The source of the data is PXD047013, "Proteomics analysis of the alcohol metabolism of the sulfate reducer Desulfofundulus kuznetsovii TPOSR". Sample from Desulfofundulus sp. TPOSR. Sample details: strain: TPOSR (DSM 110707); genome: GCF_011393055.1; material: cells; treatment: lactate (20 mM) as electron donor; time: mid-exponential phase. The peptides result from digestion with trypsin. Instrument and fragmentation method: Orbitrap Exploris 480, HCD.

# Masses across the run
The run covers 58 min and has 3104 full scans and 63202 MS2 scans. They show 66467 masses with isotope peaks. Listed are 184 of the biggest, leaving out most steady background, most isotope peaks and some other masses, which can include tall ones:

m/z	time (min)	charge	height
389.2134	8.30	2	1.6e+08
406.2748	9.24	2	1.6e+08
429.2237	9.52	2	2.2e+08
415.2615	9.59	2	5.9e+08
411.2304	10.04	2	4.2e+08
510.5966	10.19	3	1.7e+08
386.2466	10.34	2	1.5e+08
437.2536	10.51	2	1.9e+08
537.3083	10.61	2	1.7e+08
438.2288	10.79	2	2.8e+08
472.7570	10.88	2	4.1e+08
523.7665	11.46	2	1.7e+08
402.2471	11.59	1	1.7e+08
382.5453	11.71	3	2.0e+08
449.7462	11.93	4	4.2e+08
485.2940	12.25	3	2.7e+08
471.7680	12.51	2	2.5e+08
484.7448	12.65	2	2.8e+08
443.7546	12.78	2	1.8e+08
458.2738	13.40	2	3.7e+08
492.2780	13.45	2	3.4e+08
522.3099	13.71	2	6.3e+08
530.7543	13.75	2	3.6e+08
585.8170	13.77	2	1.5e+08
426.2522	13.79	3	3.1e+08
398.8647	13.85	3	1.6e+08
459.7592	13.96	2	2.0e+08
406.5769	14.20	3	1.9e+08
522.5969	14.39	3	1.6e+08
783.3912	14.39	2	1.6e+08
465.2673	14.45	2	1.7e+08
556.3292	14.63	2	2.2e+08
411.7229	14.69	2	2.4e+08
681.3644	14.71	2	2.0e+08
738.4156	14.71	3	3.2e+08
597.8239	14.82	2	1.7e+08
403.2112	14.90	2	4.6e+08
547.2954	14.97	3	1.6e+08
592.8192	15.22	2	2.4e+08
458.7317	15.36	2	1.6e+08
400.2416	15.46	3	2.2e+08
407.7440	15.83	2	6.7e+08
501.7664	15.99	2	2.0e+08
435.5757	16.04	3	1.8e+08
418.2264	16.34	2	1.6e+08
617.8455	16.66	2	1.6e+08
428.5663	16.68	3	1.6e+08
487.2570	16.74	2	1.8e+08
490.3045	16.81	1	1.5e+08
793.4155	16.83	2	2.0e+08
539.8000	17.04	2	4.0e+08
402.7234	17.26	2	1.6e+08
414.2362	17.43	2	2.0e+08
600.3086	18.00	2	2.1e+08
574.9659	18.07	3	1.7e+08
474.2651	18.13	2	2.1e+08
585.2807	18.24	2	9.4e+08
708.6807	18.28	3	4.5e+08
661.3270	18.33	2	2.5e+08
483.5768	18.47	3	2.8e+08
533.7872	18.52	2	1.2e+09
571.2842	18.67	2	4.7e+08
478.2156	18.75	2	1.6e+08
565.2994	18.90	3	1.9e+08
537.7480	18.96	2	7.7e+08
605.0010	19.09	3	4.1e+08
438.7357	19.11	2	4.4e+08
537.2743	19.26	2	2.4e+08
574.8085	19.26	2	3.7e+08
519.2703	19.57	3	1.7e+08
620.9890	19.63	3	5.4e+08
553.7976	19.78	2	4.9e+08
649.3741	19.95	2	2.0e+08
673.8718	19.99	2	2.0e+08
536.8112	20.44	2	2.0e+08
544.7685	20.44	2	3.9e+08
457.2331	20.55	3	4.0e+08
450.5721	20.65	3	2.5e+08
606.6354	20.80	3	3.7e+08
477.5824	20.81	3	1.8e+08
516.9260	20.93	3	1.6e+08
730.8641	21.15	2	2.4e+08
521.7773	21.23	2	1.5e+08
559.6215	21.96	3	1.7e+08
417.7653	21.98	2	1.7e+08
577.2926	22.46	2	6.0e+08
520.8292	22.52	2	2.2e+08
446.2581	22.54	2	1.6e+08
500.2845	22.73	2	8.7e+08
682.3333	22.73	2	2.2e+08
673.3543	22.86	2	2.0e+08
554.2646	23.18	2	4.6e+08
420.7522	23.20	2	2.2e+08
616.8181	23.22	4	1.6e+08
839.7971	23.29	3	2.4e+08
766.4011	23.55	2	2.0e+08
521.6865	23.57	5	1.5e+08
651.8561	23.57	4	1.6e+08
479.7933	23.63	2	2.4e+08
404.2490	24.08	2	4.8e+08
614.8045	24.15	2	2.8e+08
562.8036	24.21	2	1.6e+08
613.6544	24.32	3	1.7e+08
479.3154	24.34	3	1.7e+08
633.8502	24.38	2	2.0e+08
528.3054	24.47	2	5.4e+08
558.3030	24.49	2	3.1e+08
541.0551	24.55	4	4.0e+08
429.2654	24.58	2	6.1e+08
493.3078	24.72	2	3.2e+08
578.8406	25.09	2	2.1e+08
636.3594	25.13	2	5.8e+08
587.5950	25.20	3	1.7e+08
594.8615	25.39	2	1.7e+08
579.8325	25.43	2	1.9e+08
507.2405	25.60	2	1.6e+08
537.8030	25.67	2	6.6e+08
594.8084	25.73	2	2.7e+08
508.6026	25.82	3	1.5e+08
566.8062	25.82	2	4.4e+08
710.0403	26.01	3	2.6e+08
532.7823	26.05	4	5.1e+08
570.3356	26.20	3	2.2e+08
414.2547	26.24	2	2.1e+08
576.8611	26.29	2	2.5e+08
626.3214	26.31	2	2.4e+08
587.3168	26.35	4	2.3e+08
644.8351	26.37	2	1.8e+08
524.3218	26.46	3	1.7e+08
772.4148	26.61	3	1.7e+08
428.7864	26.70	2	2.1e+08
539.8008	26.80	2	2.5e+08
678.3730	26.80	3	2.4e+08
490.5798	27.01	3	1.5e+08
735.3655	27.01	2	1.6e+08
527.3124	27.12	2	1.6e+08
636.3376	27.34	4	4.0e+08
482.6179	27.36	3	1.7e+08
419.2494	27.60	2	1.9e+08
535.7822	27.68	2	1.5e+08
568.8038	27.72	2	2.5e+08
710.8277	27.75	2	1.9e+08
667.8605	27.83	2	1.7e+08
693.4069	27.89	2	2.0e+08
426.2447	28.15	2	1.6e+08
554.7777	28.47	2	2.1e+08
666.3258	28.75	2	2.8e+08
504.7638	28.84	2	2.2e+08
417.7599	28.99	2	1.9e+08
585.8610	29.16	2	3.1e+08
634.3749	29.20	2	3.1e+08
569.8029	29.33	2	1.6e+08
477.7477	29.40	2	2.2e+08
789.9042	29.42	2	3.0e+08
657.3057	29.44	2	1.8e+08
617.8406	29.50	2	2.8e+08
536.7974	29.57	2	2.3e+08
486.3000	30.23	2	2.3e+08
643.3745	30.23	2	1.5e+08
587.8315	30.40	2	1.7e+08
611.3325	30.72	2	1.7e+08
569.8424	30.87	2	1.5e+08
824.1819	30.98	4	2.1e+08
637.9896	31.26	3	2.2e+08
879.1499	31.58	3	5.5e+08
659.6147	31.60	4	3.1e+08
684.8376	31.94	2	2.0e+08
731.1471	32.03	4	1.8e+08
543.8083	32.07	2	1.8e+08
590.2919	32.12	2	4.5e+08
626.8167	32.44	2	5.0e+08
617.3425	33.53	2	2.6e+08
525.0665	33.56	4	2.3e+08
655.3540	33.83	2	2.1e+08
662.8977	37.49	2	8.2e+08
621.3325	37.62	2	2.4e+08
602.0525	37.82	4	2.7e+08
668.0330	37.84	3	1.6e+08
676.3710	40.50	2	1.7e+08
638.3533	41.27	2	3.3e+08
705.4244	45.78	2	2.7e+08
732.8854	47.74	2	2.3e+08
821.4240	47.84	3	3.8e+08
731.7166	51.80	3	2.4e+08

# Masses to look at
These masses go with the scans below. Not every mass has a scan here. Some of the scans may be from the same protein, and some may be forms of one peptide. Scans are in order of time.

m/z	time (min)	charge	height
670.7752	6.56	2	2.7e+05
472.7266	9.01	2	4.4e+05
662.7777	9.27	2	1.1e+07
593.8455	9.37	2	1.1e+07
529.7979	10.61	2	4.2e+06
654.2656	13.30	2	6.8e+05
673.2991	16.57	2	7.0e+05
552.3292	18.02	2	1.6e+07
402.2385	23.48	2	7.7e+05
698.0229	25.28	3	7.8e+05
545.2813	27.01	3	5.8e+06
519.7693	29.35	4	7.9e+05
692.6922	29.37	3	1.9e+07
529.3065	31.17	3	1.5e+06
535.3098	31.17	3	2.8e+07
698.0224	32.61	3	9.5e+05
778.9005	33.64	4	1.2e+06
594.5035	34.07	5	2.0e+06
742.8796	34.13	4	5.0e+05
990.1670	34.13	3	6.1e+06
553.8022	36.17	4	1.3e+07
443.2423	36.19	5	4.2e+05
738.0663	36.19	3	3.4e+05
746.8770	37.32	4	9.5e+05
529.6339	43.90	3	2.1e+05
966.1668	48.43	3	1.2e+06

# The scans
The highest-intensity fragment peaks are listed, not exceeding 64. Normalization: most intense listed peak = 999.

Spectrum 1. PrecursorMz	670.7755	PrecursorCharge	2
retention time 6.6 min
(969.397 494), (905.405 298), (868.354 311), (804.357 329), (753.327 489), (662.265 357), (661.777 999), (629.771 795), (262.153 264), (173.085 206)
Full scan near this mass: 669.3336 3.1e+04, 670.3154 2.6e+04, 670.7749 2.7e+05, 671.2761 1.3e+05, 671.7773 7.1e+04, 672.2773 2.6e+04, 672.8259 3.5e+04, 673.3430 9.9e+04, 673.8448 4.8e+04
Sequence: QGGETDSM(+15.99)QESR - probable
Source protein: ATP-dependent protease ATPase subunit HslU (hslU, A0A1M6EY39, Desulfofundulus thermosubterraneus)
Interpreted peaks: 262.153 is y(2); 753.327 is y(6); 868.354 is y(7); 969.397 is y(8); 661.777 is precursor-18^2; 662.265 is precursor-17^2

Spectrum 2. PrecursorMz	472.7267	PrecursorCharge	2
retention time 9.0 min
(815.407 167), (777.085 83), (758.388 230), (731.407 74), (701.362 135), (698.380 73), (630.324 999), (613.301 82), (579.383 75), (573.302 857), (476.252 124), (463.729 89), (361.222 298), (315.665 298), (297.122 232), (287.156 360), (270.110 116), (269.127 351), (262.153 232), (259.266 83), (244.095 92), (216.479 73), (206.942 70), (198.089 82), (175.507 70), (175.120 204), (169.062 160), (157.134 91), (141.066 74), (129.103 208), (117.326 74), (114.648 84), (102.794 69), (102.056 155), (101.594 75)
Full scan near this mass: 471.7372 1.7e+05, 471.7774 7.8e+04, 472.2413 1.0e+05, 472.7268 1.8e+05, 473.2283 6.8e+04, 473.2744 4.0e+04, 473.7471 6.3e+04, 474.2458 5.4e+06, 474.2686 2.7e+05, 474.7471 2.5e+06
Sequence: EGGAGPDVSR - secure
Source protein: ATP-dependent protease ATPase subunit HslU (hslU, A0A1M6EY39, Desulfofundulus thermosubterraneus)
Interpreted peaks: 175.120 is y(1); 262.153 is y(2); 361.222 is y(3); 476.252 is y(4); 573.302 is y(5); 287.156 is y(5)^2; 630.324 is y(6); 315.665 is y(6)^2; 701.362 is y(7); 758.388 is y(8); 815.407 is y(9); 244.095 is b(3); 613.301 is y(6)-17; 169.062 is b(2)-18; 297.122 is b(4)-18; 102.056 is a(1); 463.729 is precursor-18^2; 270.110 is int. GPD

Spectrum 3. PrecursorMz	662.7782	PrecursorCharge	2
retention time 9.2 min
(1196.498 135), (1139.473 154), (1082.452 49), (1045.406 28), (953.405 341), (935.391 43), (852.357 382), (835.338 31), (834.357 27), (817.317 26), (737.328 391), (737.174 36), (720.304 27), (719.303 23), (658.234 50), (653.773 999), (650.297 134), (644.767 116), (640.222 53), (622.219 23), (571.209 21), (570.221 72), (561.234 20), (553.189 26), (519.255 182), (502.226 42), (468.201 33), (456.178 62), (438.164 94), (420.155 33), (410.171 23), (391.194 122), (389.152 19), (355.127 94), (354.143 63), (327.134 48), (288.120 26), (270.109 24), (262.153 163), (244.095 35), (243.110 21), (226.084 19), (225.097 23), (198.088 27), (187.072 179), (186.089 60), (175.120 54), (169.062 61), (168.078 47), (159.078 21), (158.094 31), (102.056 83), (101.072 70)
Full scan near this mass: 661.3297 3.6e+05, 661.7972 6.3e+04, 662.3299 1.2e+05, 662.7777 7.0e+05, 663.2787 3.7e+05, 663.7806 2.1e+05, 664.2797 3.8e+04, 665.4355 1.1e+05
Relative to scan 1, the neutral mass is about 15.99 Da lighter. The peaks in common include that scan's y(2). Moved by the same mass: that scan's y(6) to 737.328, y(7) to 852.357, y(8) to 953.405.
Sequence: QGGETDSMQESR - secure
Source protein: ATP-dependent protease ATPase subunit HslU (hslU, A0A1M6EY39, Desulfofundulus thermosubterraneus)
Interpreted peaks: 175.120 is y(1); 262.153 is y(2); 391.194 is y(3); 519.255 is y(4); 650.297 is y(5); 737.328 is y(6); 852.357 is y(7); 953.405 is y(8); 1082.452 is y(9); 1139.473 is y(10); 1196.498 is y(11); 186.089 is b(2); 243.110 is b(3); 502.226 is y(4)-17; 720.304 is y(6)-17; 935.391 is y(8)-18; 468.201 is y(8)-18^2; 561.234 is y(10)-18^2; 168.078 is b(2)-18; 169.062 is b(2)-17; 225.097 is b(3)-18; 226.084 is b(3)-17; 354.143 is b(4)-18; 355.127 is b(4)-17; 456.178 is b(5)-17; 570.221 is b(6)-18; 658.234 is b(7)-17; 101.072 is a(1); 158.094 is a(2); 653.773 is precursor-18^2; 159.078 is int. GE-28; 187.072 is int. GE; 244.095 is int. GGE; 270.109 is int. GET-18; 288.120 is int. GET; 389.152 is int. MQE; 102.056 is Imm-E

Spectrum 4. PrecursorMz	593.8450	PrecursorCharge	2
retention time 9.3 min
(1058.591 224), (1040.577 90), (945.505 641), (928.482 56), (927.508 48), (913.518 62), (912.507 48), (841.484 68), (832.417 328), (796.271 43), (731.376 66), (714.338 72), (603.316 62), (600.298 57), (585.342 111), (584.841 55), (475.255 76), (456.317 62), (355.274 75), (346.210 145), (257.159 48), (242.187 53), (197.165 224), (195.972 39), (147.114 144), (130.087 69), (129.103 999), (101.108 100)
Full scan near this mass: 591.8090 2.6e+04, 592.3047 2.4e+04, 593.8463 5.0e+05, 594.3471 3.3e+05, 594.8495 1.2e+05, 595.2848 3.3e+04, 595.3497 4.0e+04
Sequence: KILTQQEAQK - secure
Source protein: ATP-dependent protease ATPase subunit HslU (hslU, A0A1M6EY39, Desulfofundulus thermosubterraneus)
Interpreted peaks: 147.114 is y(1); 346.210 is y(3); 475.255 is y(4); 603.316 is y(5); 731.376 is y(6); 832.417 is y(7); 945.505 is y(8); 1058.591 is y(9); 242.187 is b(2); 355.274 is b(3); 456.317 is b(4); 841.484 is b(7); 912.507 is b(8); 1040.577 is b(9); 129.103 is y(1)-18; 130.087 is y(1)-17; 714.338 is y(6)-17; 927.508 is y(8)-18; 928.482 is y(8)-17; 101.108 is a(1); 584.841 is precursor-18^2; 585.342 is precursor-17^2

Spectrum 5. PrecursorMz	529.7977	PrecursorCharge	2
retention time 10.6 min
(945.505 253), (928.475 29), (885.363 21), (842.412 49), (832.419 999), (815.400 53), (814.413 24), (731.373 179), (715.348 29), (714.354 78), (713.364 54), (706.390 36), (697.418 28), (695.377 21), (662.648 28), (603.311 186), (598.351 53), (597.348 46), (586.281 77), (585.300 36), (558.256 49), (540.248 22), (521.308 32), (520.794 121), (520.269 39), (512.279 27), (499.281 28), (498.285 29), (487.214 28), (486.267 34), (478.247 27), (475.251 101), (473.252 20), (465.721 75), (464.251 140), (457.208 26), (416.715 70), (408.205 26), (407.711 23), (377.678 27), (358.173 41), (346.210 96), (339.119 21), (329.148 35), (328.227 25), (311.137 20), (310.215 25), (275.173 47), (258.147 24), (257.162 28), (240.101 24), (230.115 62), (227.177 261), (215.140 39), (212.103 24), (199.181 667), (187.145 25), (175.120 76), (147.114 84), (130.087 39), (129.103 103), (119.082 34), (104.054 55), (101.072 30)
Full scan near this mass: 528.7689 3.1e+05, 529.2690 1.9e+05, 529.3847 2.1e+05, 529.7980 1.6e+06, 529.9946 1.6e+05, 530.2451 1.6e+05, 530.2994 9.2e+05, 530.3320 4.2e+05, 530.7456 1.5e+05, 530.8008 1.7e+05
Compared with scan 4, the neutral mass is about 128.09 Da lighter. The peaks in common include scan 4's y(1), y(3), y(4), y(5), y(6), y(7) and y(8). Shifted by that mass: that scan's b(3) to 227.177 (b(2) here), b(4) to 328.227 (b(3) here).
Sequence: ILTQQEAQK - secure
Source protein: ATP-dependent protease ATPase subunit HslU (hslU, A0A1M6EY39, Desulfofundulus thermosubterraneus)
Interpreted peaks: 147.114 is y(1); 275.173 is y(2); 346.210 is y(3); 475.251 is y(4); 603.311 is y(5); 731.373 is y(6); 832.419 is y(7); 416.715 is y(7)^2; 945.505 is y(8); 473.252 is y(8)^2; 227.177 is b(2); 328.227 is b(3); 129.103 is y(1)-18; 130.087 is y(1)-17; 257.162 is y(2)-18; 258.147 is y(2)-17; 585.300 is y(5)-18; 586.281 is y(5)-17; 713.364 is y(6)-18; 714.354 is y(6)-17; 814.413 is y(7)-18; 815.400 is y(7)-17; 407.711 is y(7)-18^2; 408.205 is y(7)-17^2; 928.475 is y(8)-17; 464.251 is y(8)-18^2; 310.215 is b(3)-18; 695.377 is b(6)-18; 199.181 is a(2); 520.794 is precursor-18^2; 187.145 is int. LT-28; 212.103 is int. TQ-18; 215.140 is int. LT; 230.115 is int. TQ; 311.137 is int. QEA-18; 329.148 is int. QEA; 358.173 is int. TQQ; 457.208 is int. QQEA; 487.214 is int. TQQE; 101.072 is Imm-Q

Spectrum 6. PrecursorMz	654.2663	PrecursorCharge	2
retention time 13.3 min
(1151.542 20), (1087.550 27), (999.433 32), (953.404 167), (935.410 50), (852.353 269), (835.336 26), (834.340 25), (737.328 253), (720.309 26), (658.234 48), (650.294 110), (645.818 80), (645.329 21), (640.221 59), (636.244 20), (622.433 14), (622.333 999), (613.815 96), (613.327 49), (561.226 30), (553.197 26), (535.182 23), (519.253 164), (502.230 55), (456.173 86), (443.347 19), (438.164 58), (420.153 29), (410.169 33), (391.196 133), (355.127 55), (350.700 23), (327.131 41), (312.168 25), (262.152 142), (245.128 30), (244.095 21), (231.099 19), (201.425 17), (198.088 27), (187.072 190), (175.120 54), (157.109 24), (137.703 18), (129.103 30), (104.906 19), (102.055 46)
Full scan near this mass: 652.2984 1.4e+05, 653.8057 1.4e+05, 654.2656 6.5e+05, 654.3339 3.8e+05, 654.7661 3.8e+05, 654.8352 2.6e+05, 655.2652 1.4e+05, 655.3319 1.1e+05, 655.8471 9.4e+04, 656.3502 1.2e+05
Against scan 3, this peptide measures about 17.02 Da lighter. The peaks in common include that scan's y(1), y(2), y(3), y(4), y(5), y(6), y(7) and y(8).
Sequence: (-17.03)-QGGETDSMQESR - secure
Source protein: ATP-dependent protease ATPase subunit HslU (hslU, A0A1M6EY39, Desulfofundulus thermosubterraneus)
Interpreted peaks: 175.120 is y(1); 262.152 is y(2); 391.196 is y(3); 519.253 is y(4); 650.294 is y(5); 737.328 is y(6); 852.353 is y(7); 953.404 is y(8); 355.127 is b(4); 456.173 is b(5); 658.234 is b(7); 157.109 is y(1)-18; 245.128 is y(2)-17; 502.230 is y(4)-17; 720.309 is y(6)-17; 834.340 is y(7)-18; 835.336 is y(7)-17; 438.164 is b(5)-18; 553.197 is b(6)-18; 640.221 is b(7)-18; 198.088 is a(3); 327.131 is a(4); 187.072 is int. GE; 231.099 is int. ET; 244.095 is int. GGE; 102.055 is Imm-E

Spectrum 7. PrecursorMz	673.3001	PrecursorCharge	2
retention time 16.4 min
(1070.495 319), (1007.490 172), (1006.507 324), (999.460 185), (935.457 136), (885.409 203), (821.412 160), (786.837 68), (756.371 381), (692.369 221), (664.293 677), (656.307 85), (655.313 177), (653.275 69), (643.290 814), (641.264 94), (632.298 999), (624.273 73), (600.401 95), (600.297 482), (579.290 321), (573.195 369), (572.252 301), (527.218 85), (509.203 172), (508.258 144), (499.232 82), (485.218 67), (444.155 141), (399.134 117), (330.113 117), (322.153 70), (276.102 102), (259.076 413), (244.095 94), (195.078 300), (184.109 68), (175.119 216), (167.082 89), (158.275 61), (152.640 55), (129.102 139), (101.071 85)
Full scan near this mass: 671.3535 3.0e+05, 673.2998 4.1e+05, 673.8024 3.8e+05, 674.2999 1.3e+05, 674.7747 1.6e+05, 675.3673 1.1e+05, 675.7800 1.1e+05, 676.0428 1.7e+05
Sequence: QM(+15.99)ANEIASYM(+15.99)R - secure
Source protein: Fructose-1,6-bisphosphate aldolase/phosphatase (fbp, A0A1M6EZI1, Desulfofundulus thermosubterraneus)
Interpreted peaks: 175.119 is y(1); 322.153 is y(2); 485.218 is y(3); 572.252 is y(4); 643.290 is y(5); 756.371 is y(6); 885.409 is y(7); 999.460 is y(8); 1070.495 is y(9); 276.102 is b(2); 579.290 is y(5)-64; 692.369 is y(6)-64; 821.412 is y(7)-64; 935.457 is y(8)-64; 259.076 is b(2)-17; 330.113 is b(3)-17; 444.155 is b(4)-17; 573.195 is b(5)-17; 101.071 is a(1); 664.293 is precursor-18^2; 244.095 is int. NE

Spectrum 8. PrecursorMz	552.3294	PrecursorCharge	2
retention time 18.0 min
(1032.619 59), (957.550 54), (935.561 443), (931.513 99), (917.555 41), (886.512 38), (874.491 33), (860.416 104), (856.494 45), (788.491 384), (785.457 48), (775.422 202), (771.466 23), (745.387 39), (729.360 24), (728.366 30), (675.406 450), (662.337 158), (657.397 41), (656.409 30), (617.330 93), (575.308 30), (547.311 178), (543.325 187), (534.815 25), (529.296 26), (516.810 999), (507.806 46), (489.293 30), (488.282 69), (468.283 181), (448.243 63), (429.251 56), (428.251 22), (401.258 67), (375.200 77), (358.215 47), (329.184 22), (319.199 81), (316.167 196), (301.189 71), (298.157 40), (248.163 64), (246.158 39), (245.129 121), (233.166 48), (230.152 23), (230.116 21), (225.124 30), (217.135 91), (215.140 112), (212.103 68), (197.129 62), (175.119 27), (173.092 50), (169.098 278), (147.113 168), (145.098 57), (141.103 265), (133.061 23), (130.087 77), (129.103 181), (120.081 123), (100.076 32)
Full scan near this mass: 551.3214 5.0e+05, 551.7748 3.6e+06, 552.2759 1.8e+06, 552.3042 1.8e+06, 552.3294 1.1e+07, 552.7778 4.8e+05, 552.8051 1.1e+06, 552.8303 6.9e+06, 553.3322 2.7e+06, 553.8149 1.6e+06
Sequence: APFIKVEATK - secure
Source protein: ATP-dependent protease ATPase subunit HslU (hslU, A0A1M6EY39, Desulfofundulus thermosubterraneus)
Interpreted peaks: 147.113 is y(1); 248.163 is y(2); 319.199 is y(3); 448.243 is y(4); 547.311 is y(5); 675.406 is y(6); 788.491 is y(7); 935.561 is y(8); 468.283 is y(8)^2; 1032.619 is y(9); 516.810 is y(9)^2; 169.098 is b(2); 316.167 is b(3); 429.251 is b(4); 656.409 is b(6); 785.457 is b(7); 856.494 is b(8); 957.550 is b(9); 129.103 is y(1)-18; 130.087 is y(1)-17; 230.152 is y(2)-18; 301.189 is y(3)-18; 529.296 is y(5)-18; 657.397 is y(6)-18; 771.466 is y(7)-17; 917.555 is y(8)-18; 507.806 is y(9)-18^2; 298.157 is b(3)-18; 141.103 is a(2); 401.258 is a(4); 543.325 is precursor-18^2; 217.135 is int. PF-28; 245.129 is int. PF; 358.215 is int. PFI; 428.251 is int. KVEA; 120.081 is Imm-F
Likely interfering peptide: ATGVISVEEAK/2 at m/z 552.30, with 173.092 is b(2); 230.116 is b(3); 329.184 is b(4); 575.308 is y(5); 662.337 is y(6); 775.422 is y(7); 874.491 is y(8); 931.513 is y(9)

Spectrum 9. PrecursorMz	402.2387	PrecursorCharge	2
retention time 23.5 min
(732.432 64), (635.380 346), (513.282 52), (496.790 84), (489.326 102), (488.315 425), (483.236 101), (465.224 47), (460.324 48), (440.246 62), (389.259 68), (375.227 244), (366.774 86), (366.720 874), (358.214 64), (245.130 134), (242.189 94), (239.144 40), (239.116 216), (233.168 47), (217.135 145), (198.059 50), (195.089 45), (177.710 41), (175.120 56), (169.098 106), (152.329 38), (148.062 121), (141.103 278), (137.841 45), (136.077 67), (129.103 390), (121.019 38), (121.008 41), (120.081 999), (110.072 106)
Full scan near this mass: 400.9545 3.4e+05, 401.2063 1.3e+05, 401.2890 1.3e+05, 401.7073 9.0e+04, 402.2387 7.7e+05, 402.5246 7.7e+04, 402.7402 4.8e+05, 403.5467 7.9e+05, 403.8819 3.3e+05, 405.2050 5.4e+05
Compared with scan 8, the neutral mass is about 300.18 Da lighter. Recurring here: scan 8's b(2). Moved by the same mass: scan 8's y(4) to 148.062 (y(1) here), y(6) to 375.227 (y(3) here), y(7) to 488.315 (y(4) here), y(8) to 635.380 (y(5) here), y(9) to 732.432 (y(6) here).
Sequence: APFIKVE - secure
Source protein: ATP-dependent protease ATPase subunit HslU (hslU, A0A1M6EY39, Desulfofundulus thermosubterraneus)
Interpreted peaks: 148.062 is y(1); 375.227 is y(3); 488.315 is y(4); 635.380 is y(5); 732.432 is y(6); 366.720 is y(6)^2; 169.098 is b(2); 141.103 is a(2); 217.135 is int. PF-28; 242.189 is int. IK; 245.130 is int. PF; 358.214 is int. PFI; 389.259 is int. FIK; 120.081 is Imm-F

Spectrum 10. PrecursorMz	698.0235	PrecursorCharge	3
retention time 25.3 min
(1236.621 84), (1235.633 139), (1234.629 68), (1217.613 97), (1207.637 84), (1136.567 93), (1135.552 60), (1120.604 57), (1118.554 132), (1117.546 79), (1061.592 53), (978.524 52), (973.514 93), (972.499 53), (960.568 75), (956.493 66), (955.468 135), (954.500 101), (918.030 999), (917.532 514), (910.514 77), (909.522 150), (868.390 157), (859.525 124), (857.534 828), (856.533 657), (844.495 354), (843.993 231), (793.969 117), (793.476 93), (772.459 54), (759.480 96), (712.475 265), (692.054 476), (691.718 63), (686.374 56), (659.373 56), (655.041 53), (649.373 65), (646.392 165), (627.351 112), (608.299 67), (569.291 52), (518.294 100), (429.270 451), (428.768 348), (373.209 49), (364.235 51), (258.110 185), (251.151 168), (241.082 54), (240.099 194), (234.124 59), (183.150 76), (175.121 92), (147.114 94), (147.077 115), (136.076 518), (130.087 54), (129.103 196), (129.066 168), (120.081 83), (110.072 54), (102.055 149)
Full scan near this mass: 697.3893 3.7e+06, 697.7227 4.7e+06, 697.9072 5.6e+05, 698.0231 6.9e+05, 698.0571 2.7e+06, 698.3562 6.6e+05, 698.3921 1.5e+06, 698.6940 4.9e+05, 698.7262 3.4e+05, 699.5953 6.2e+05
Sequence: LHLDEMEYTTM(+15.99)PQVLKK - secure
Source protein: Fructose-1,6-bisphosphate aldolase/phosphatase (fbp, A0A1M6EZI1, Desulfofundulus thermosubterraneus)
Interpreted peaks: 147.114 is y(1); 712.475 is y(6); 960.568 is y(8); 251.151 is b(2); 364.235 is b(3); 608.299 is b(5); 868.390 is b(7); 129.103 is y(1)-18; 130.087 is y(1)-17; 1207.637 is y(10)-17; 102.055 is Imm-E; 110.072 is Imm-H; 136.076 is Imm-Y

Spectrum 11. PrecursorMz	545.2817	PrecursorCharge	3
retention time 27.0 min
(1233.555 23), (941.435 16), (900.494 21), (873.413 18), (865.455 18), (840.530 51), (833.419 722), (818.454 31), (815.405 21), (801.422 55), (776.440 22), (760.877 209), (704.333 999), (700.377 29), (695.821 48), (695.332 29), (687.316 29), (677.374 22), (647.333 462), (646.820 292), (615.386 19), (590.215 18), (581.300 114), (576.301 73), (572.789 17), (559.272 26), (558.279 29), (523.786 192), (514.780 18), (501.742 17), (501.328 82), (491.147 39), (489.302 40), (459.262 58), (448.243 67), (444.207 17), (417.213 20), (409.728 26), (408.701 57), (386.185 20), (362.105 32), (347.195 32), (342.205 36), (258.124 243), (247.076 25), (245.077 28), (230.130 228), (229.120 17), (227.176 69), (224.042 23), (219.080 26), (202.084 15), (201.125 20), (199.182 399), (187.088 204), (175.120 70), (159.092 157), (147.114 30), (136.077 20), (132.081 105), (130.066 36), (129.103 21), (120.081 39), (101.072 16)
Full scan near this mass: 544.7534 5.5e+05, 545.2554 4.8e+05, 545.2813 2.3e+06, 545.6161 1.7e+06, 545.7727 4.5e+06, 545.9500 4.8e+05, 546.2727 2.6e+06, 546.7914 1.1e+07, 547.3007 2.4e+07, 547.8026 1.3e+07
Sequence: LIDMDEVTSEAVRR - uncertain / LIDMDEVTTDAVRR - uncertain
Interpreted peaks for the first candidate: 175.120 is y(1); 501.328 is y(4); 818.454 is y(7); 409.728 is y(7)^2; 459.262 is y(8)^2; 523.786 is y(9)^2; 581.300 is y(10)^2; 646.820 is y(11)^2; 704.333 is y(12)^2; 760.877 is y(13)^2; 227.176 is b(2); 342.205 is b(3); 700.377 is y(6)-17; 801.422 is y(7)-17; 900.494 is y(8)-17; 514.780 is y(9)-18^2; 572.789 is y(10)-17^2; 695.332 is y(12)-18^2; 695.821 is y(12)-17^2; 199.182 is a(2); 201.125 is int. VT; 219.080 is int. DM-28; 229.120 is int. ID; 245.077 is int. DE; 247.076 is int. DM; 362.105 is int. DMD; 491.147 is int. DMDE

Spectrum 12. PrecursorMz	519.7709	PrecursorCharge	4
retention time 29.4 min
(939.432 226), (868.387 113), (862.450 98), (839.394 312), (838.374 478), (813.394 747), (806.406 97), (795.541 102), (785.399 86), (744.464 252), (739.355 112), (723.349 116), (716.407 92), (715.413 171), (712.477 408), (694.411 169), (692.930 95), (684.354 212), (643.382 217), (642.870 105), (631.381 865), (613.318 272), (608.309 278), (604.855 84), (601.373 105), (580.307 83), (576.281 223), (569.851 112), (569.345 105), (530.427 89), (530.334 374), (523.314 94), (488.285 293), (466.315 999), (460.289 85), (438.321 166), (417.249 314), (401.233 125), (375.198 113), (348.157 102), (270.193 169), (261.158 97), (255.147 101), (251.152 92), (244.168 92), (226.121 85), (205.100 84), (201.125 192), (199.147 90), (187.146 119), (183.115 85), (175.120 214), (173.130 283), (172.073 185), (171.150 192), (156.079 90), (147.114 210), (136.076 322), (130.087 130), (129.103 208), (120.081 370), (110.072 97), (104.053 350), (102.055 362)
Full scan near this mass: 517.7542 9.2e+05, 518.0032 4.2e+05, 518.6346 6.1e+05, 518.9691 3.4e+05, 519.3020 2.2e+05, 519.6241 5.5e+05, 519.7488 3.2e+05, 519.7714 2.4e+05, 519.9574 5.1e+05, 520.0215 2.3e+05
Against scan 10, the neutral mass is about 15.99 Da lighter. The peaks in common include scan 10's b(2), b(5), b(7), y(1) and y(6).
Sequence: LHLDEMEYTTMPQVLKK - probable
Source protein: Fructose-1,6-bisphosphate aldolase/phosphatase (fbp, A0A1M6EZI1, Desulfofundulus thermosubterraneus)
Interpreted peaks: 147.114 is y(1); 712.477 is y(6); 523.314 is y(9)^2; 251.152 is b(2); 608.309 is b(5); 739.355 is b(6); 868.387 is b(7); 129.103 is y(1)-18; 130.087 is y(1)-17; 102.055 is Imm-E; 104.053 is Imm-M; 110.072 is Imm-H; 136.076 is Imm-Y
Likely interfering peptide: RLMPDAEITIIER/3 at m/z 519.62, with 175.120 is y(1); 270.193 is b(2); 401.233 is b(3); 417.249 is y(3); 530.334 is y(4); 613.318 is b(5); 631.381 is y(5); 684.354 is b(6); 744.464 is y(6); 813.394 is b(7)

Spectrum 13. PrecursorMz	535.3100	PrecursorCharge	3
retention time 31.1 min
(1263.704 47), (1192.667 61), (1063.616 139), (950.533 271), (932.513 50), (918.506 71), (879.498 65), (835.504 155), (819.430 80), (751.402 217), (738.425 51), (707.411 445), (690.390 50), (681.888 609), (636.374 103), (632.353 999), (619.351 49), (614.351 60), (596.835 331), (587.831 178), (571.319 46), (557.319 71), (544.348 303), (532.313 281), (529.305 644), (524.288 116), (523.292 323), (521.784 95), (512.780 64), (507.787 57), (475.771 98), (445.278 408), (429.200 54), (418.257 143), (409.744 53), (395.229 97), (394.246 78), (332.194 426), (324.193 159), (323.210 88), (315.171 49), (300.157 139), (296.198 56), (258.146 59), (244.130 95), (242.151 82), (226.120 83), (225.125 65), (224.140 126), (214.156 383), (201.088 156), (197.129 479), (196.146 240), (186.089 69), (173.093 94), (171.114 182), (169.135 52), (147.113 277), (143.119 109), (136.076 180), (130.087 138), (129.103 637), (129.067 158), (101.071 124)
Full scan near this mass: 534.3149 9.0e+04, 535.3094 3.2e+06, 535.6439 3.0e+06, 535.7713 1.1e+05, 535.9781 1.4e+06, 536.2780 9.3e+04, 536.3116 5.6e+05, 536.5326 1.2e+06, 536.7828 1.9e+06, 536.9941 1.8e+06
Sequence: QIVAELDKYVIGQK - secure
Source protein: ATP-dependent protease ATPase subunit HslU (hslU, A0A1M6EY39, Desulfofundulus thermosubterraneus)
Interpreted peaks: 147.113 is y(1); 332.194 is y(3); 445.278 is y(4); 544.348 is y(5); 707.411 is y(6); 835.504 is y(7); 418.257 is y(7)^2; 950.533 is y(8); 475.771 is y(8)^2; 1063.616 is y(9); 532.313 is y(9)^2; 1192.667 is y(10); 596.835 is y(10)^2; 1263.704 is y(11); 632.353 is y(11)^2; 681.888 is y(12)^2; 738.425 is y(13)^2; 242.151 is b(2); 129.103 is y(1)-18; 130.087 is y(1)-17; 258.146 is y(2)-17; 315.171 is y(3)-17; 690.390 is y(6)-17; 409.744 is y(7)-17^2; 587.831 is y(10)-18^2; 224.140 is b(2)-18; 225.125 is b(2)-17; 323.210 is b(3)-18; 324.193 is b(3)-17; 394.246 is b(4)-18; 395.229 is b(4)-17; 523.292 is b(5)-18; 636.374 is b(6)-18; 751.402 is b(7)-18; 879.498 is b(8)-18; 521.784 is b(9)-18^2; 571.319 is b(10)-18^2; 101.071 is a(1); 214.156 is a(2); 529.305 is precursor-18^3; 143.119 is int. VA-28; 171.114 is int. VA; 173.093 is int. AE-28; 186.089 is int. GQ; 201.088 is int. AE; 244.130 is int. DK; 300.157 is int. VAE; 429.200 is int. AELD; 136.076 is Imm-Y

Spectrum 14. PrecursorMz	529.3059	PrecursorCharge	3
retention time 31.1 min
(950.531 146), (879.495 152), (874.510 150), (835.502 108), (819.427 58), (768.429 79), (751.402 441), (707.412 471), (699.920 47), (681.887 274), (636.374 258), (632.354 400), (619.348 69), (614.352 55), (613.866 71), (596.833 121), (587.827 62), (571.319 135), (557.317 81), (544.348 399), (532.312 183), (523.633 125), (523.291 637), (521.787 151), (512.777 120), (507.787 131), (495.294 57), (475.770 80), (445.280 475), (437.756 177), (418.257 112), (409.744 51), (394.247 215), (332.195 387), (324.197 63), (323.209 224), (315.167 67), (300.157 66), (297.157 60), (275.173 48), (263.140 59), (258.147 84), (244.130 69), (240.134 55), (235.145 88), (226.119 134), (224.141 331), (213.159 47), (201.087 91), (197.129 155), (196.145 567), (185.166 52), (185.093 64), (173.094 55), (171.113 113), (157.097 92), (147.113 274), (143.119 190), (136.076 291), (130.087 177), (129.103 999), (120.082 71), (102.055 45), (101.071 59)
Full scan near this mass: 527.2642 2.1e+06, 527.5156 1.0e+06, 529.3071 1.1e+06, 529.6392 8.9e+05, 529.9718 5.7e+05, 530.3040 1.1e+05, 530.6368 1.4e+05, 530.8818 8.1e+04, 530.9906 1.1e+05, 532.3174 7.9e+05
Sequence: not identified

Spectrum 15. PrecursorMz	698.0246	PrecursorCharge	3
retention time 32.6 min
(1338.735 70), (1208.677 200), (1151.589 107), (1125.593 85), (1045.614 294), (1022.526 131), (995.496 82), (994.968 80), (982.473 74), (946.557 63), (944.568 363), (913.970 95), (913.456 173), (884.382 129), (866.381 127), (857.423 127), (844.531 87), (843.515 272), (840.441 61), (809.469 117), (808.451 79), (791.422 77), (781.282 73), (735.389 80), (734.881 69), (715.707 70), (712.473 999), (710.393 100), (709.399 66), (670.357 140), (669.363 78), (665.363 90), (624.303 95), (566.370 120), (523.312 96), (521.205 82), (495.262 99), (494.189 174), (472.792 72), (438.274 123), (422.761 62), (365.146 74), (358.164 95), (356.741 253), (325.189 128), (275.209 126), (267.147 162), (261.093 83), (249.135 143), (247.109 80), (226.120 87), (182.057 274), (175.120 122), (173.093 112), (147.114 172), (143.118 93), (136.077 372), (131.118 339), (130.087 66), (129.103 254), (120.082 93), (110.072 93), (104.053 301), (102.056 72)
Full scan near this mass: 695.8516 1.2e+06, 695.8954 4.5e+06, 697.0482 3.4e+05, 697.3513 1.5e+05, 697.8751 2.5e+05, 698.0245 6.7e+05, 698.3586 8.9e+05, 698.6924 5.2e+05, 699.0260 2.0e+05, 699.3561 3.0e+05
Relative to scan 12, the neutral mass is about 16.00 Da heavier. Recurring here: scan 12's y(1), y(6) and y(9)^2. Moved by the same mass: that scan's b(2) to 267.147, b(5) to 624.303, b(7) to 884.382.
Sequence: LH(+15.99)LDEMEYTTMPQVLKK - secure
Source protein: Fructose-1,6-bisphosphate aldolase/phosphatase (fbp, A0A1M6EZI1, Desulfofundulus thermosubterraneus)
Interpreted peaks: 147.114 is y(1); 275.209 is y(2); 712.473 is y(6); 356.741 is y(6)^2; 843.515 is y(7); 944.568 is y(8); 472.792 is y(8)^2; 1045.614 is y(9); 523.312 is y(9)^2; 1208.677 is y(10); 669.363 is y(11)^2; 734.881 is y(12)^2; 913.456 is y(15)^2; 267.147 is b(2); 495.262 is b(4); 624.303 is b(5); 884.382 is b(7); 129.103 is y(1)-18; 130.087 is y(1)-17; 249.135 is b(2)-18; 866.381 is b(7)-18; 226.120 is int. PQ; 261.093 is int. EM; 325.189 is int. PQV; 358.164 is int. LDE; 438.274 is int. PQVL; 566.370 is int. PQVLK; 102.056 is Imm-E; 104.053 is Imm-M; 110.072 is Imm-H; 136.077 is Imm-Y; 735.389 is y(12)^2 13C

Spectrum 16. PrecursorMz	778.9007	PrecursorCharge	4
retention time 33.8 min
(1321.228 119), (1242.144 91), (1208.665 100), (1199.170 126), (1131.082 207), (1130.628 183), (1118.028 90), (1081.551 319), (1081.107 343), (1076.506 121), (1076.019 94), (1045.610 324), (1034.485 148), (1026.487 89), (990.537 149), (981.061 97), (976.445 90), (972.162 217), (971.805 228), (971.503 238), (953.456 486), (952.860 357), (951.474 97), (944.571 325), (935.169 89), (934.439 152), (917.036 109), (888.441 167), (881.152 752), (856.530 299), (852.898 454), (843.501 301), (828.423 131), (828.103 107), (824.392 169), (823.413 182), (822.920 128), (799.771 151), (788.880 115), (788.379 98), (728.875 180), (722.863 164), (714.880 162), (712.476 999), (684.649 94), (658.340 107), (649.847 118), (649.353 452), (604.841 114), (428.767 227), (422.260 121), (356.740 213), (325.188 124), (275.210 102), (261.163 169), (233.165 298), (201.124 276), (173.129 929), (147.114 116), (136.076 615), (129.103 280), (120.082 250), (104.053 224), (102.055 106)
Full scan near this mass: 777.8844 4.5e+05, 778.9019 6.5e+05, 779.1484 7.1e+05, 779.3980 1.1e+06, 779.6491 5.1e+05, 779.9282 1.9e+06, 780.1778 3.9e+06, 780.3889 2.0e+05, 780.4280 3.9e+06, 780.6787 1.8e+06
Against scan 15, this peptide measures about 1020.52 Da heavier. Recurring here: that scan's y(1), y(2), y(6), y(6)^2, y(7), y(8), y(9) and y(10).
Sequence: SLGPFEPHRLHLDEM(+15.99)EYTTMPQVLKK - probable
Source protein: Fructose-1,6-bisphosphate aldolase/phosphatase (fbp, A0A1M6EZI1, Desulfofundulus thermosubterraneus)
Interpreted peaks: 147.114 is y(1); 275.210 is y(2); 712.476 is y(6); 356.740 is y(6)^2; 843.501 is y(7); 422.260 is y(7)^2; 944.571 is y(8); 1045.610 is y(9); 1208.665 is y(10); 604.841 is y(10)^2; 828.103 is y(20)^3; 971.503 is y(24)^3; 201.124 is b(2); 888.441 is b(15)^2; 1034.485 is b(17)^2; 129.103 is y(1)-18; 1076.019 is b(18)-18^2; 1076.506 is b(18)-17^2; 173.129 is a(2); 325.188 is int. PQV; 102.055 is Imm-E; 104.053 is Imm-M; 120.082 is Imm-F; 136.076 is Imm-Y

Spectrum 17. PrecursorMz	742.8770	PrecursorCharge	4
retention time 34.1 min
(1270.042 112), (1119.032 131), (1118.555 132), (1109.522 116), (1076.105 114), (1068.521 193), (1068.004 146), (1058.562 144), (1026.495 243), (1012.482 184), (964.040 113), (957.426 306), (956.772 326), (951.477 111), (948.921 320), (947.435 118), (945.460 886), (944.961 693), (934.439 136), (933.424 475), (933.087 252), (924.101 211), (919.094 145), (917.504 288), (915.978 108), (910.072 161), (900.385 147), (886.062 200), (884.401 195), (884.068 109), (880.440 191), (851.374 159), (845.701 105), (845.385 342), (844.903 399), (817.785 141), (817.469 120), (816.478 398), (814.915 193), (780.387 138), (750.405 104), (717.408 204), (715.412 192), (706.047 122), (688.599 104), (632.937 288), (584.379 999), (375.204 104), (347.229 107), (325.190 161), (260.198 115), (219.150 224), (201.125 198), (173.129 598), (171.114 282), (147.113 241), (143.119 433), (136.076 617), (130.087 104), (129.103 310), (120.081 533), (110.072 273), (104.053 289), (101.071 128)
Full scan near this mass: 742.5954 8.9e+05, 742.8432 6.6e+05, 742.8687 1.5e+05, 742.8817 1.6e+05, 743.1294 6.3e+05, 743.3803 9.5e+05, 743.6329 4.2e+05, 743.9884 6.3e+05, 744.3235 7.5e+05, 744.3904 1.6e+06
Sequence: SLGPFEPHRLHLDEMEYTTMPQVLK - probable
Source protein: Fructose-1,6-bisphosphate aldolase/phosphatase (fbp, A0A1M6EZI1, Desulfofundulus thermosubterraneus)
Interpreted peaks: 147.113 is y(1); 260.198 is y(2); 584.379 is y(5); 715.412 is y(6); 816.478 is y(7); 917.504 is y(8); 201.125 is b(2); 750.405 is b(13)^2; 814.915 is b(14)^2; 880.440 is b(15)^2; 944.961 is b(16)^2; 1026.495 is b(17)^2; 129.103 is y(1)-18; 130.087 is y(1)-17; 1068.004 is b(18)-18^2; 1068.521 is b(18)-17^2; 1118.555 is b(19)-18^2; 1119.032 is b(19)-17^2; 173.129 is a(2); 143.119 is int. LG-28; 171.114 is int. LG; 325.190 is int. PQV; 101.071 is Imm-Q; 104.053 is Imm-M; 110.072 is Imm-H; 120.081 is Imm-F; 136.076 is Imm-Y; 945.460 is b(16)^2 13C

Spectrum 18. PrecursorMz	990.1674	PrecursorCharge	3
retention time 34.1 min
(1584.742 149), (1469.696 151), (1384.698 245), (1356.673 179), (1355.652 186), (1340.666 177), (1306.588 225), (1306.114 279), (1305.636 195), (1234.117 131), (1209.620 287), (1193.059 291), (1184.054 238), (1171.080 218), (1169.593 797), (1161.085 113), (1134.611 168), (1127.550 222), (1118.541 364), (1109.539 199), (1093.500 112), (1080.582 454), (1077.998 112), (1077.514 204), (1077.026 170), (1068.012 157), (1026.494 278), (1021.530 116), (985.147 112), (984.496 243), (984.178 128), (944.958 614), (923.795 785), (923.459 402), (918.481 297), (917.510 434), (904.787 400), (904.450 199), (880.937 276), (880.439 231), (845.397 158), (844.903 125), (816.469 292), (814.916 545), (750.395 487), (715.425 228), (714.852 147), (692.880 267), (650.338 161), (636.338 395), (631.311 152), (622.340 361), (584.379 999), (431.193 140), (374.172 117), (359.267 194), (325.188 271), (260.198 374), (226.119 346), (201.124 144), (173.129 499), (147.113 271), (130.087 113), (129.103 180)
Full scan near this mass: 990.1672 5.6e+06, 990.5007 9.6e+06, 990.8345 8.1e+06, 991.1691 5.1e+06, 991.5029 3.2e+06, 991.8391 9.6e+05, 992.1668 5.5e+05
The same neutral mass as scan 17, in a different charge state and at about the same time. Recurring here: that scan's b(16)^2, b(17)^2, y(1), y(2), y(5), y(6), y(7) and y(8).
Sequence: SLGPFEPHRLHLDEMEYTTMPQVLK - secure
Source protein: Fructose-1,6-bisphosphate aldolase/phosphatase (fbp, A0A1M6EZI1, Desulfofundulus thermosubterraneus)
Interpreted peaks: 147.113 is y(1); 260.198 is y(2); 359.267 is y(3); 584.379 is y(5); 715.425 is y(6); 816.469 is y(7); 917.510 is y(8); 1080.582 is y(9); 1209.620 is y(10); 1340.666 is y(11); 1469.696 is y(12); 1584.742 is y(13); 1169.593 is y(19)^2; 1234.117 is y(20)^2; 904.450 is y(22)^3; 1384.698 is y(23)^2; 923.459 is y(23)^3; 201.124 is b(2); 631.311 is b(6); 1021.530 is b(9); 1134.611 is b(10); 636.338 is b(11)^2; 692.880 is b(12)^2; 750.395 is b(13)^2; 814.916 is b(14)^2; 880.439 is b(15)^2; 944.958 is b(16)^2; 1026.494 is b(17)^2; 1193.059 is b(20)^2; 129.103 is y(1)-18; 130.087 is y(1)-17; 1161.085 is y(19)-17^2; 1068.012 is b(18)-18^2; 1118.541 is b(19)-18^2; 1184.054 is b(20)-18^2; 173.129 is a(2); 984.496 is precursor-17^3; 226.119 is int. PQ; 325.188 is int. PQV; 374.172 is int. PFE; 431.193 is int. GPFE; 880.937 is b(15)^2 13C; 904.787 is y(22)^3 13C; 923.795 is y(23)^3 13C

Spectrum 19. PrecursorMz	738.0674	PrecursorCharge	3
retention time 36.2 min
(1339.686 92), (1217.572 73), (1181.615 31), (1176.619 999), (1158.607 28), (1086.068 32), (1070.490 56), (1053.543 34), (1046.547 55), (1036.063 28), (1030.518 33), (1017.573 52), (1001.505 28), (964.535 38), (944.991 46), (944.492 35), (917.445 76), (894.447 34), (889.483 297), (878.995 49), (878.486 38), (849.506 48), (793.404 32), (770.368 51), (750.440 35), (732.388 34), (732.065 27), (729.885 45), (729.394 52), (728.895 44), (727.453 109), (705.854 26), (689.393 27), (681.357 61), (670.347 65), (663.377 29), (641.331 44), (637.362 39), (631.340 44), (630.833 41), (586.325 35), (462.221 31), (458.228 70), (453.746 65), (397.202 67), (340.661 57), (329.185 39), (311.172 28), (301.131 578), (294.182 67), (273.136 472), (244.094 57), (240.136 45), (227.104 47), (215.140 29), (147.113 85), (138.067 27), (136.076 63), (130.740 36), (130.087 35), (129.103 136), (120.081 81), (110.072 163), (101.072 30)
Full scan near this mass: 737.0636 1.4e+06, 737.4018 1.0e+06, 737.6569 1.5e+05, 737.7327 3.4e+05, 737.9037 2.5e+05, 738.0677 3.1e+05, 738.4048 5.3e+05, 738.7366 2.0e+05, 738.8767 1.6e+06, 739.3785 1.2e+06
Sequence: RAEEHGIIFLDEIDKIASR - probable
Source protein: ATP-dependent protease ATPase subunit HslU (hslU, A0A1M6EY39, Desulfofundulus thermosubterraneus)
Interpreted peaks: 689.393 is y(6); 1046.547 is y(9); 340.661 is b(6)^2; 793.404 is b(7); 397.202 is b(7)^2; 453.746 is b(8)^2; 1053.543 is b(9); 641.331 is b(11)^2; 705.854 is b(12)^2; 732.065 is precursor-18^3; 732.388 is precursor-17^3; 110.072 is Imm-H; 120.081 is Imm-F
Likely interfering peptide: HYPDDVLTEFIK/2 at m/z 738.87, with 147.113 is y(1); 301.131 is b(2); 750.440 is y(6); 849.506 is y(7); 964.535 is y(8); 1176.619 is y(10)

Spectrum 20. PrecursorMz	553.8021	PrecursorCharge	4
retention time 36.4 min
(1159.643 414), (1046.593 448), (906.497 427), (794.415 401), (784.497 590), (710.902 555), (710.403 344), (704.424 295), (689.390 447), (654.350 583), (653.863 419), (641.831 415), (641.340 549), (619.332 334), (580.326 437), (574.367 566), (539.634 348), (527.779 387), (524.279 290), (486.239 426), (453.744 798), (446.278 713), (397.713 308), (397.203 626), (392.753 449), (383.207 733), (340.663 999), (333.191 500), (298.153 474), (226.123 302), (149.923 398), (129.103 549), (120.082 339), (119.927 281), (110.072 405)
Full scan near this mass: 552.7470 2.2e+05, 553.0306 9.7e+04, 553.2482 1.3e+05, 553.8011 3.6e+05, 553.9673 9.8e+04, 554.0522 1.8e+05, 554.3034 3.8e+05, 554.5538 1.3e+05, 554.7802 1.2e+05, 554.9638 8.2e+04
The same neutral mass as scan 19, at another charge and at about the same time. Shared peaks include scan 19's b(6)^2, b(7)^2, b(8)^2, b(11)^2 and y(6).
Sequence: RAEEHGIIFLDEIDKIASR - secure
Source protein: ATP-dependent protease ATPase subunit HslU (hslU, A0A1M6EY39, Desulfofundulus thermosubterraneus)
Interpreted peaks: 333.191 is y(3); 446.278 is y(4); 574.367 is y(5); 689.390 is y(6); 1159.643 is y(10); 580.326 is y(10)^2; 653.863 is y(11)^2; 710.403 is y(12)^2; 619.332 is y(16)^3; 486.239 is b(4); 340.663 is b(6)^2; 397.203 is b(7)^2; 906.497 is b(8); 453.744 is b(8)^2; 641.340 is b(11)^2; 110.072 is Imm-H; 120.082 is Imm-F; 710.902 is y(12)^2 13C

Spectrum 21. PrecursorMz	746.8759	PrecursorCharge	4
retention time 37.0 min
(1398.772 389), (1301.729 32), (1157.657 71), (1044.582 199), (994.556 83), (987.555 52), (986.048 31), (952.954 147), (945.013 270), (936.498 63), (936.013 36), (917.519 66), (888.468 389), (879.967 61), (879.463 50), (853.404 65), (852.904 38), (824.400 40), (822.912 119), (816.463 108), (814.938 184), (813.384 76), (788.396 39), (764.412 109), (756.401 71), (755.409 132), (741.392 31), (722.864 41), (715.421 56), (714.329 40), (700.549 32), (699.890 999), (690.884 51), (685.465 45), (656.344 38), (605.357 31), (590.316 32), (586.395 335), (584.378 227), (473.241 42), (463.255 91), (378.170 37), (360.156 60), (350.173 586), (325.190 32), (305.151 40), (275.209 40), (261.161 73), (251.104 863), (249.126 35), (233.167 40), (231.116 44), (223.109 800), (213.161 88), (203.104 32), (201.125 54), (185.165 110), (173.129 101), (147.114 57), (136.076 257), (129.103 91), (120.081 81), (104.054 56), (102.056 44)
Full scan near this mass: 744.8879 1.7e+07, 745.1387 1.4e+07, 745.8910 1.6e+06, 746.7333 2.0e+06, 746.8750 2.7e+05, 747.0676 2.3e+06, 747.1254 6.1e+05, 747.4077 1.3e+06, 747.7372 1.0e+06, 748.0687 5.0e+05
Against scan 18, the neutral mass is about 15.99 Da heavier. Shared peaks include that scan's b(2), y(1), y(5), y(6), y(7) and y(8). Shifted by that mass, divided by the ion's charge: that scan's b(16)^2 to 952.954.
Sequence: SLGPFEPHRLHLDEM(+15.99)EYTTMPQVLK - probable
Source protein: Fructose-1,6-bisphosphate aldolase/phosphatase (fbp, A0A1M6EZI1, Desulfofundulus thermosubterraneus)
Interpreted peaks: 147.114 is y(1); 584.378 is y(5); 715.421 is y(6); 816.463 is y(7); 917.519 is y(8); 201.125 is b(2); 952.954 is b(16)^2; 129.103 is y(1)-18; 741.392 is b(13)-18^2; 173.129 is a(2); 102.056 is Imm-E; 104.054 is Imm-M; 120.081 is Imm-F; 136.076 is Imm-Y

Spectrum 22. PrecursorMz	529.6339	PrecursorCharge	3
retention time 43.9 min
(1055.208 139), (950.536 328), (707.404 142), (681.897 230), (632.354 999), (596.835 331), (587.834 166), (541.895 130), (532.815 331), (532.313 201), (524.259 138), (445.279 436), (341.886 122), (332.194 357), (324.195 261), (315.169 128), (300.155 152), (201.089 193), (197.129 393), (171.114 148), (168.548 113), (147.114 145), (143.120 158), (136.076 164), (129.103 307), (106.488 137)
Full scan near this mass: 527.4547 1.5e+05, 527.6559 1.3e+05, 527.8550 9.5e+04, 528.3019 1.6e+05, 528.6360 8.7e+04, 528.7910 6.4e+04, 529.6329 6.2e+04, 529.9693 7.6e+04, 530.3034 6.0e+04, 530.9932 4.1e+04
Against scan 13, the neutral mass is about 17.03 Da lighter. Recurring here: that scan's y(1), y(3), y(4), y(8), y(9)^2, y(10)^2 and y(11)^2.
Sequence: (-17.03)-QIVAELDKYVIGQK - secure
Source protein: ATP-dependent protease ATPase subunit HslU (hslU, A0A1M6EY39, Desulfofundulus thermosubterraneus)
Interpreted peaks: 147.114 is y(1); 332.194 is y(3); 445.279 is y(4); 950.536 is y(8); 532.313 is y(9)^2; 596.835 is y(10)^2; 632.354 is y(11)^2; 324.195 is b(3); 129.103 is y(1)-18; 315.169 is y(3)-17; 587.834 is y(10)-18^2; 197.129 is a(2); 143.120 is int. VA-28; 171.114 is int. VA; 201.089 is int. AE; 300.155 is int. VAE; 136.076 is Imm-Y

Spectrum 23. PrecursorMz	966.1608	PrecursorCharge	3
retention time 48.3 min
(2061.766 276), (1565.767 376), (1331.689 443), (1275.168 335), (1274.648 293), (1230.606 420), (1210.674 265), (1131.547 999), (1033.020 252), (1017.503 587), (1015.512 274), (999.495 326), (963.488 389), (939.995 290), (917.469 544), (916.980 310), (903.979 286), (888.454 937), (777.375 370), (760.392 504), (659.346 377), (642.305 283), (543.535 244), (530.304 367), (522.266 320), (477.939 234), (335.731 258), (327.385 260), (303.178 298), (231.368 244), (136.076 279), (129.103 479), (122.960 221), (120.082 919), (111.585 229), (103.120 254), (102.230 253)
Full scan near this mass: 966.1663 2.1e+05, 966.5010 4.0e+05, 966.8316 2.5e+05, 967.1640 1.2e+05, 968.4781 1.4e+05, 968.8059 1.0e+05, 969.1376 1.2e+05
Sequence: FSQDSLVEIAKIAYTVNEQTENIGAR - probable
Source protein: ATP-dependent protease ATPase subunit HslU (hslU, A0A1M6EY39, Desulfofundulus thermosubterraneus)
Interpreted peaks: 303.178 is y(3); 530.304 is y(5); 659.346 is y(6); 760.392 is y(7); 888.454 is y(8); 1017.503 is y(9); 1131.547 is y(10); 1230.606 is y(11); 1565.767 is y(14); 903.979 is y(16)^2; 1331.689 is y(24)^2; 777.375 is b(7); 999.495 is y(9)-18; 120.082 is Imm-F; 136.076 is Imm-Y

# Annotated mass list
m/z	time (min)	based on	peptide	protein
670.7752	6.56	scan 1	QGGETDSM(+15.99)QESR	hslU
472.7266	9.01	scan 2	EGGAGPDVSR	hslU
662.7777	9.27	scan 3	QGGETDSMQESR	hslU
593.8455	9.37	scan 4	KILTQQEAQK	hslU
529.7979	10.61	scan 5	ILTQQEAQK	hslU
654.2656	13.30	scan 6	(-17.03)-QGGETDSMQESR	hslU
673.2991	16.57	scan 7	QM(+15.99)ANEIASYM(+15.99)R	fbp
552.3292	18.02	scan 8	APFIKVEATK	hslU
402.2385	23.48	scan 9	APFIKVE	hslU
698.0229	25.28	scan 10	LHLDEMEYTTM(+15.99)PQVLKK	fbp
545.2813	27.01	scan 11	LIDMDEVTSEAVRR (only a guess)	-
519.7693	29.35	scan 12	LHLDEMEYTTMPQVLKK	fbp
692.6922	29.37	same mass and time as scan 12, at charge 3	LHLDEMEYTTMPQVLKK	fbp
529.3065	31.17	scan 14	unassigned	-
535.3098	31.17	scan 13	QIVAELDKYVIGQK	hslU
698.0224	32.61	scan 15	LH(+15.99)LDEMEYTTMPQVLKK	fbp
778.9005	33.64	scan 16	SLGPFEPHRLHLDEM(+15.99)EYTTMPQVLKK	fbp
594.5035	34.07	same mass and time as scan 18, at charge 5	SLGPFEPHRLHLDEMEYTTMPQVLK	fbp
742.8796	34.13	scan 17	SLGPFEPHRLHLDEMEYTTMPQVLK	fbp
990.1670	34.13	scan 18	SLGPFEPHRLHLDEMEYTTMPQVLK	fbp
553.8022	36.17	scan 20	RAEEHGIIFLDEIDKIASR	hslU
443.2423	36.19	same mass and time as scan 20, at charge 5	RAEEHGIIFLDEIDKIASR	hslU
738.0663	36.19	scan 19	RAEEHGIIFLDEIDKIASR	hslU
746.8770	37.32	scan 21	SLGPFEPHRLHLDEM(+15.99)EYTTMPQVLK	fbp
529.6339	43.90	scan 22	(-17.03)-QIVAELDKYVIGQK	hslU
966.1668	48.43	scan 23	FSQDSLVEIAKIAYTVNEQTENIGAR	hslU

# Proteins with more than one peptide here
- Scans 1, 2, 3, 4, 5, 6, 8, 9, 13, 19, 20, 22 and 23: 9 peptides of ATP-dependent protease ATPase subunit HslU (hslU, A0A1M6EY39, Desulfofundulus thermosubterraneus). These scans cover residues 8-21, 76-85, 162-173, 249-258, 272-300 and 394-419 of its 469 residues.
- Scans 7, 10, 12, 15, 16, 17, 18 and 21: 4 peptides of Fructose-1,6-bisphosphate aldolase/phosphatase (fbp, A0A1M6EZI1, Desulfofundulus thermosubterraneus). These scans cover residues 319-355 of its 364 residues.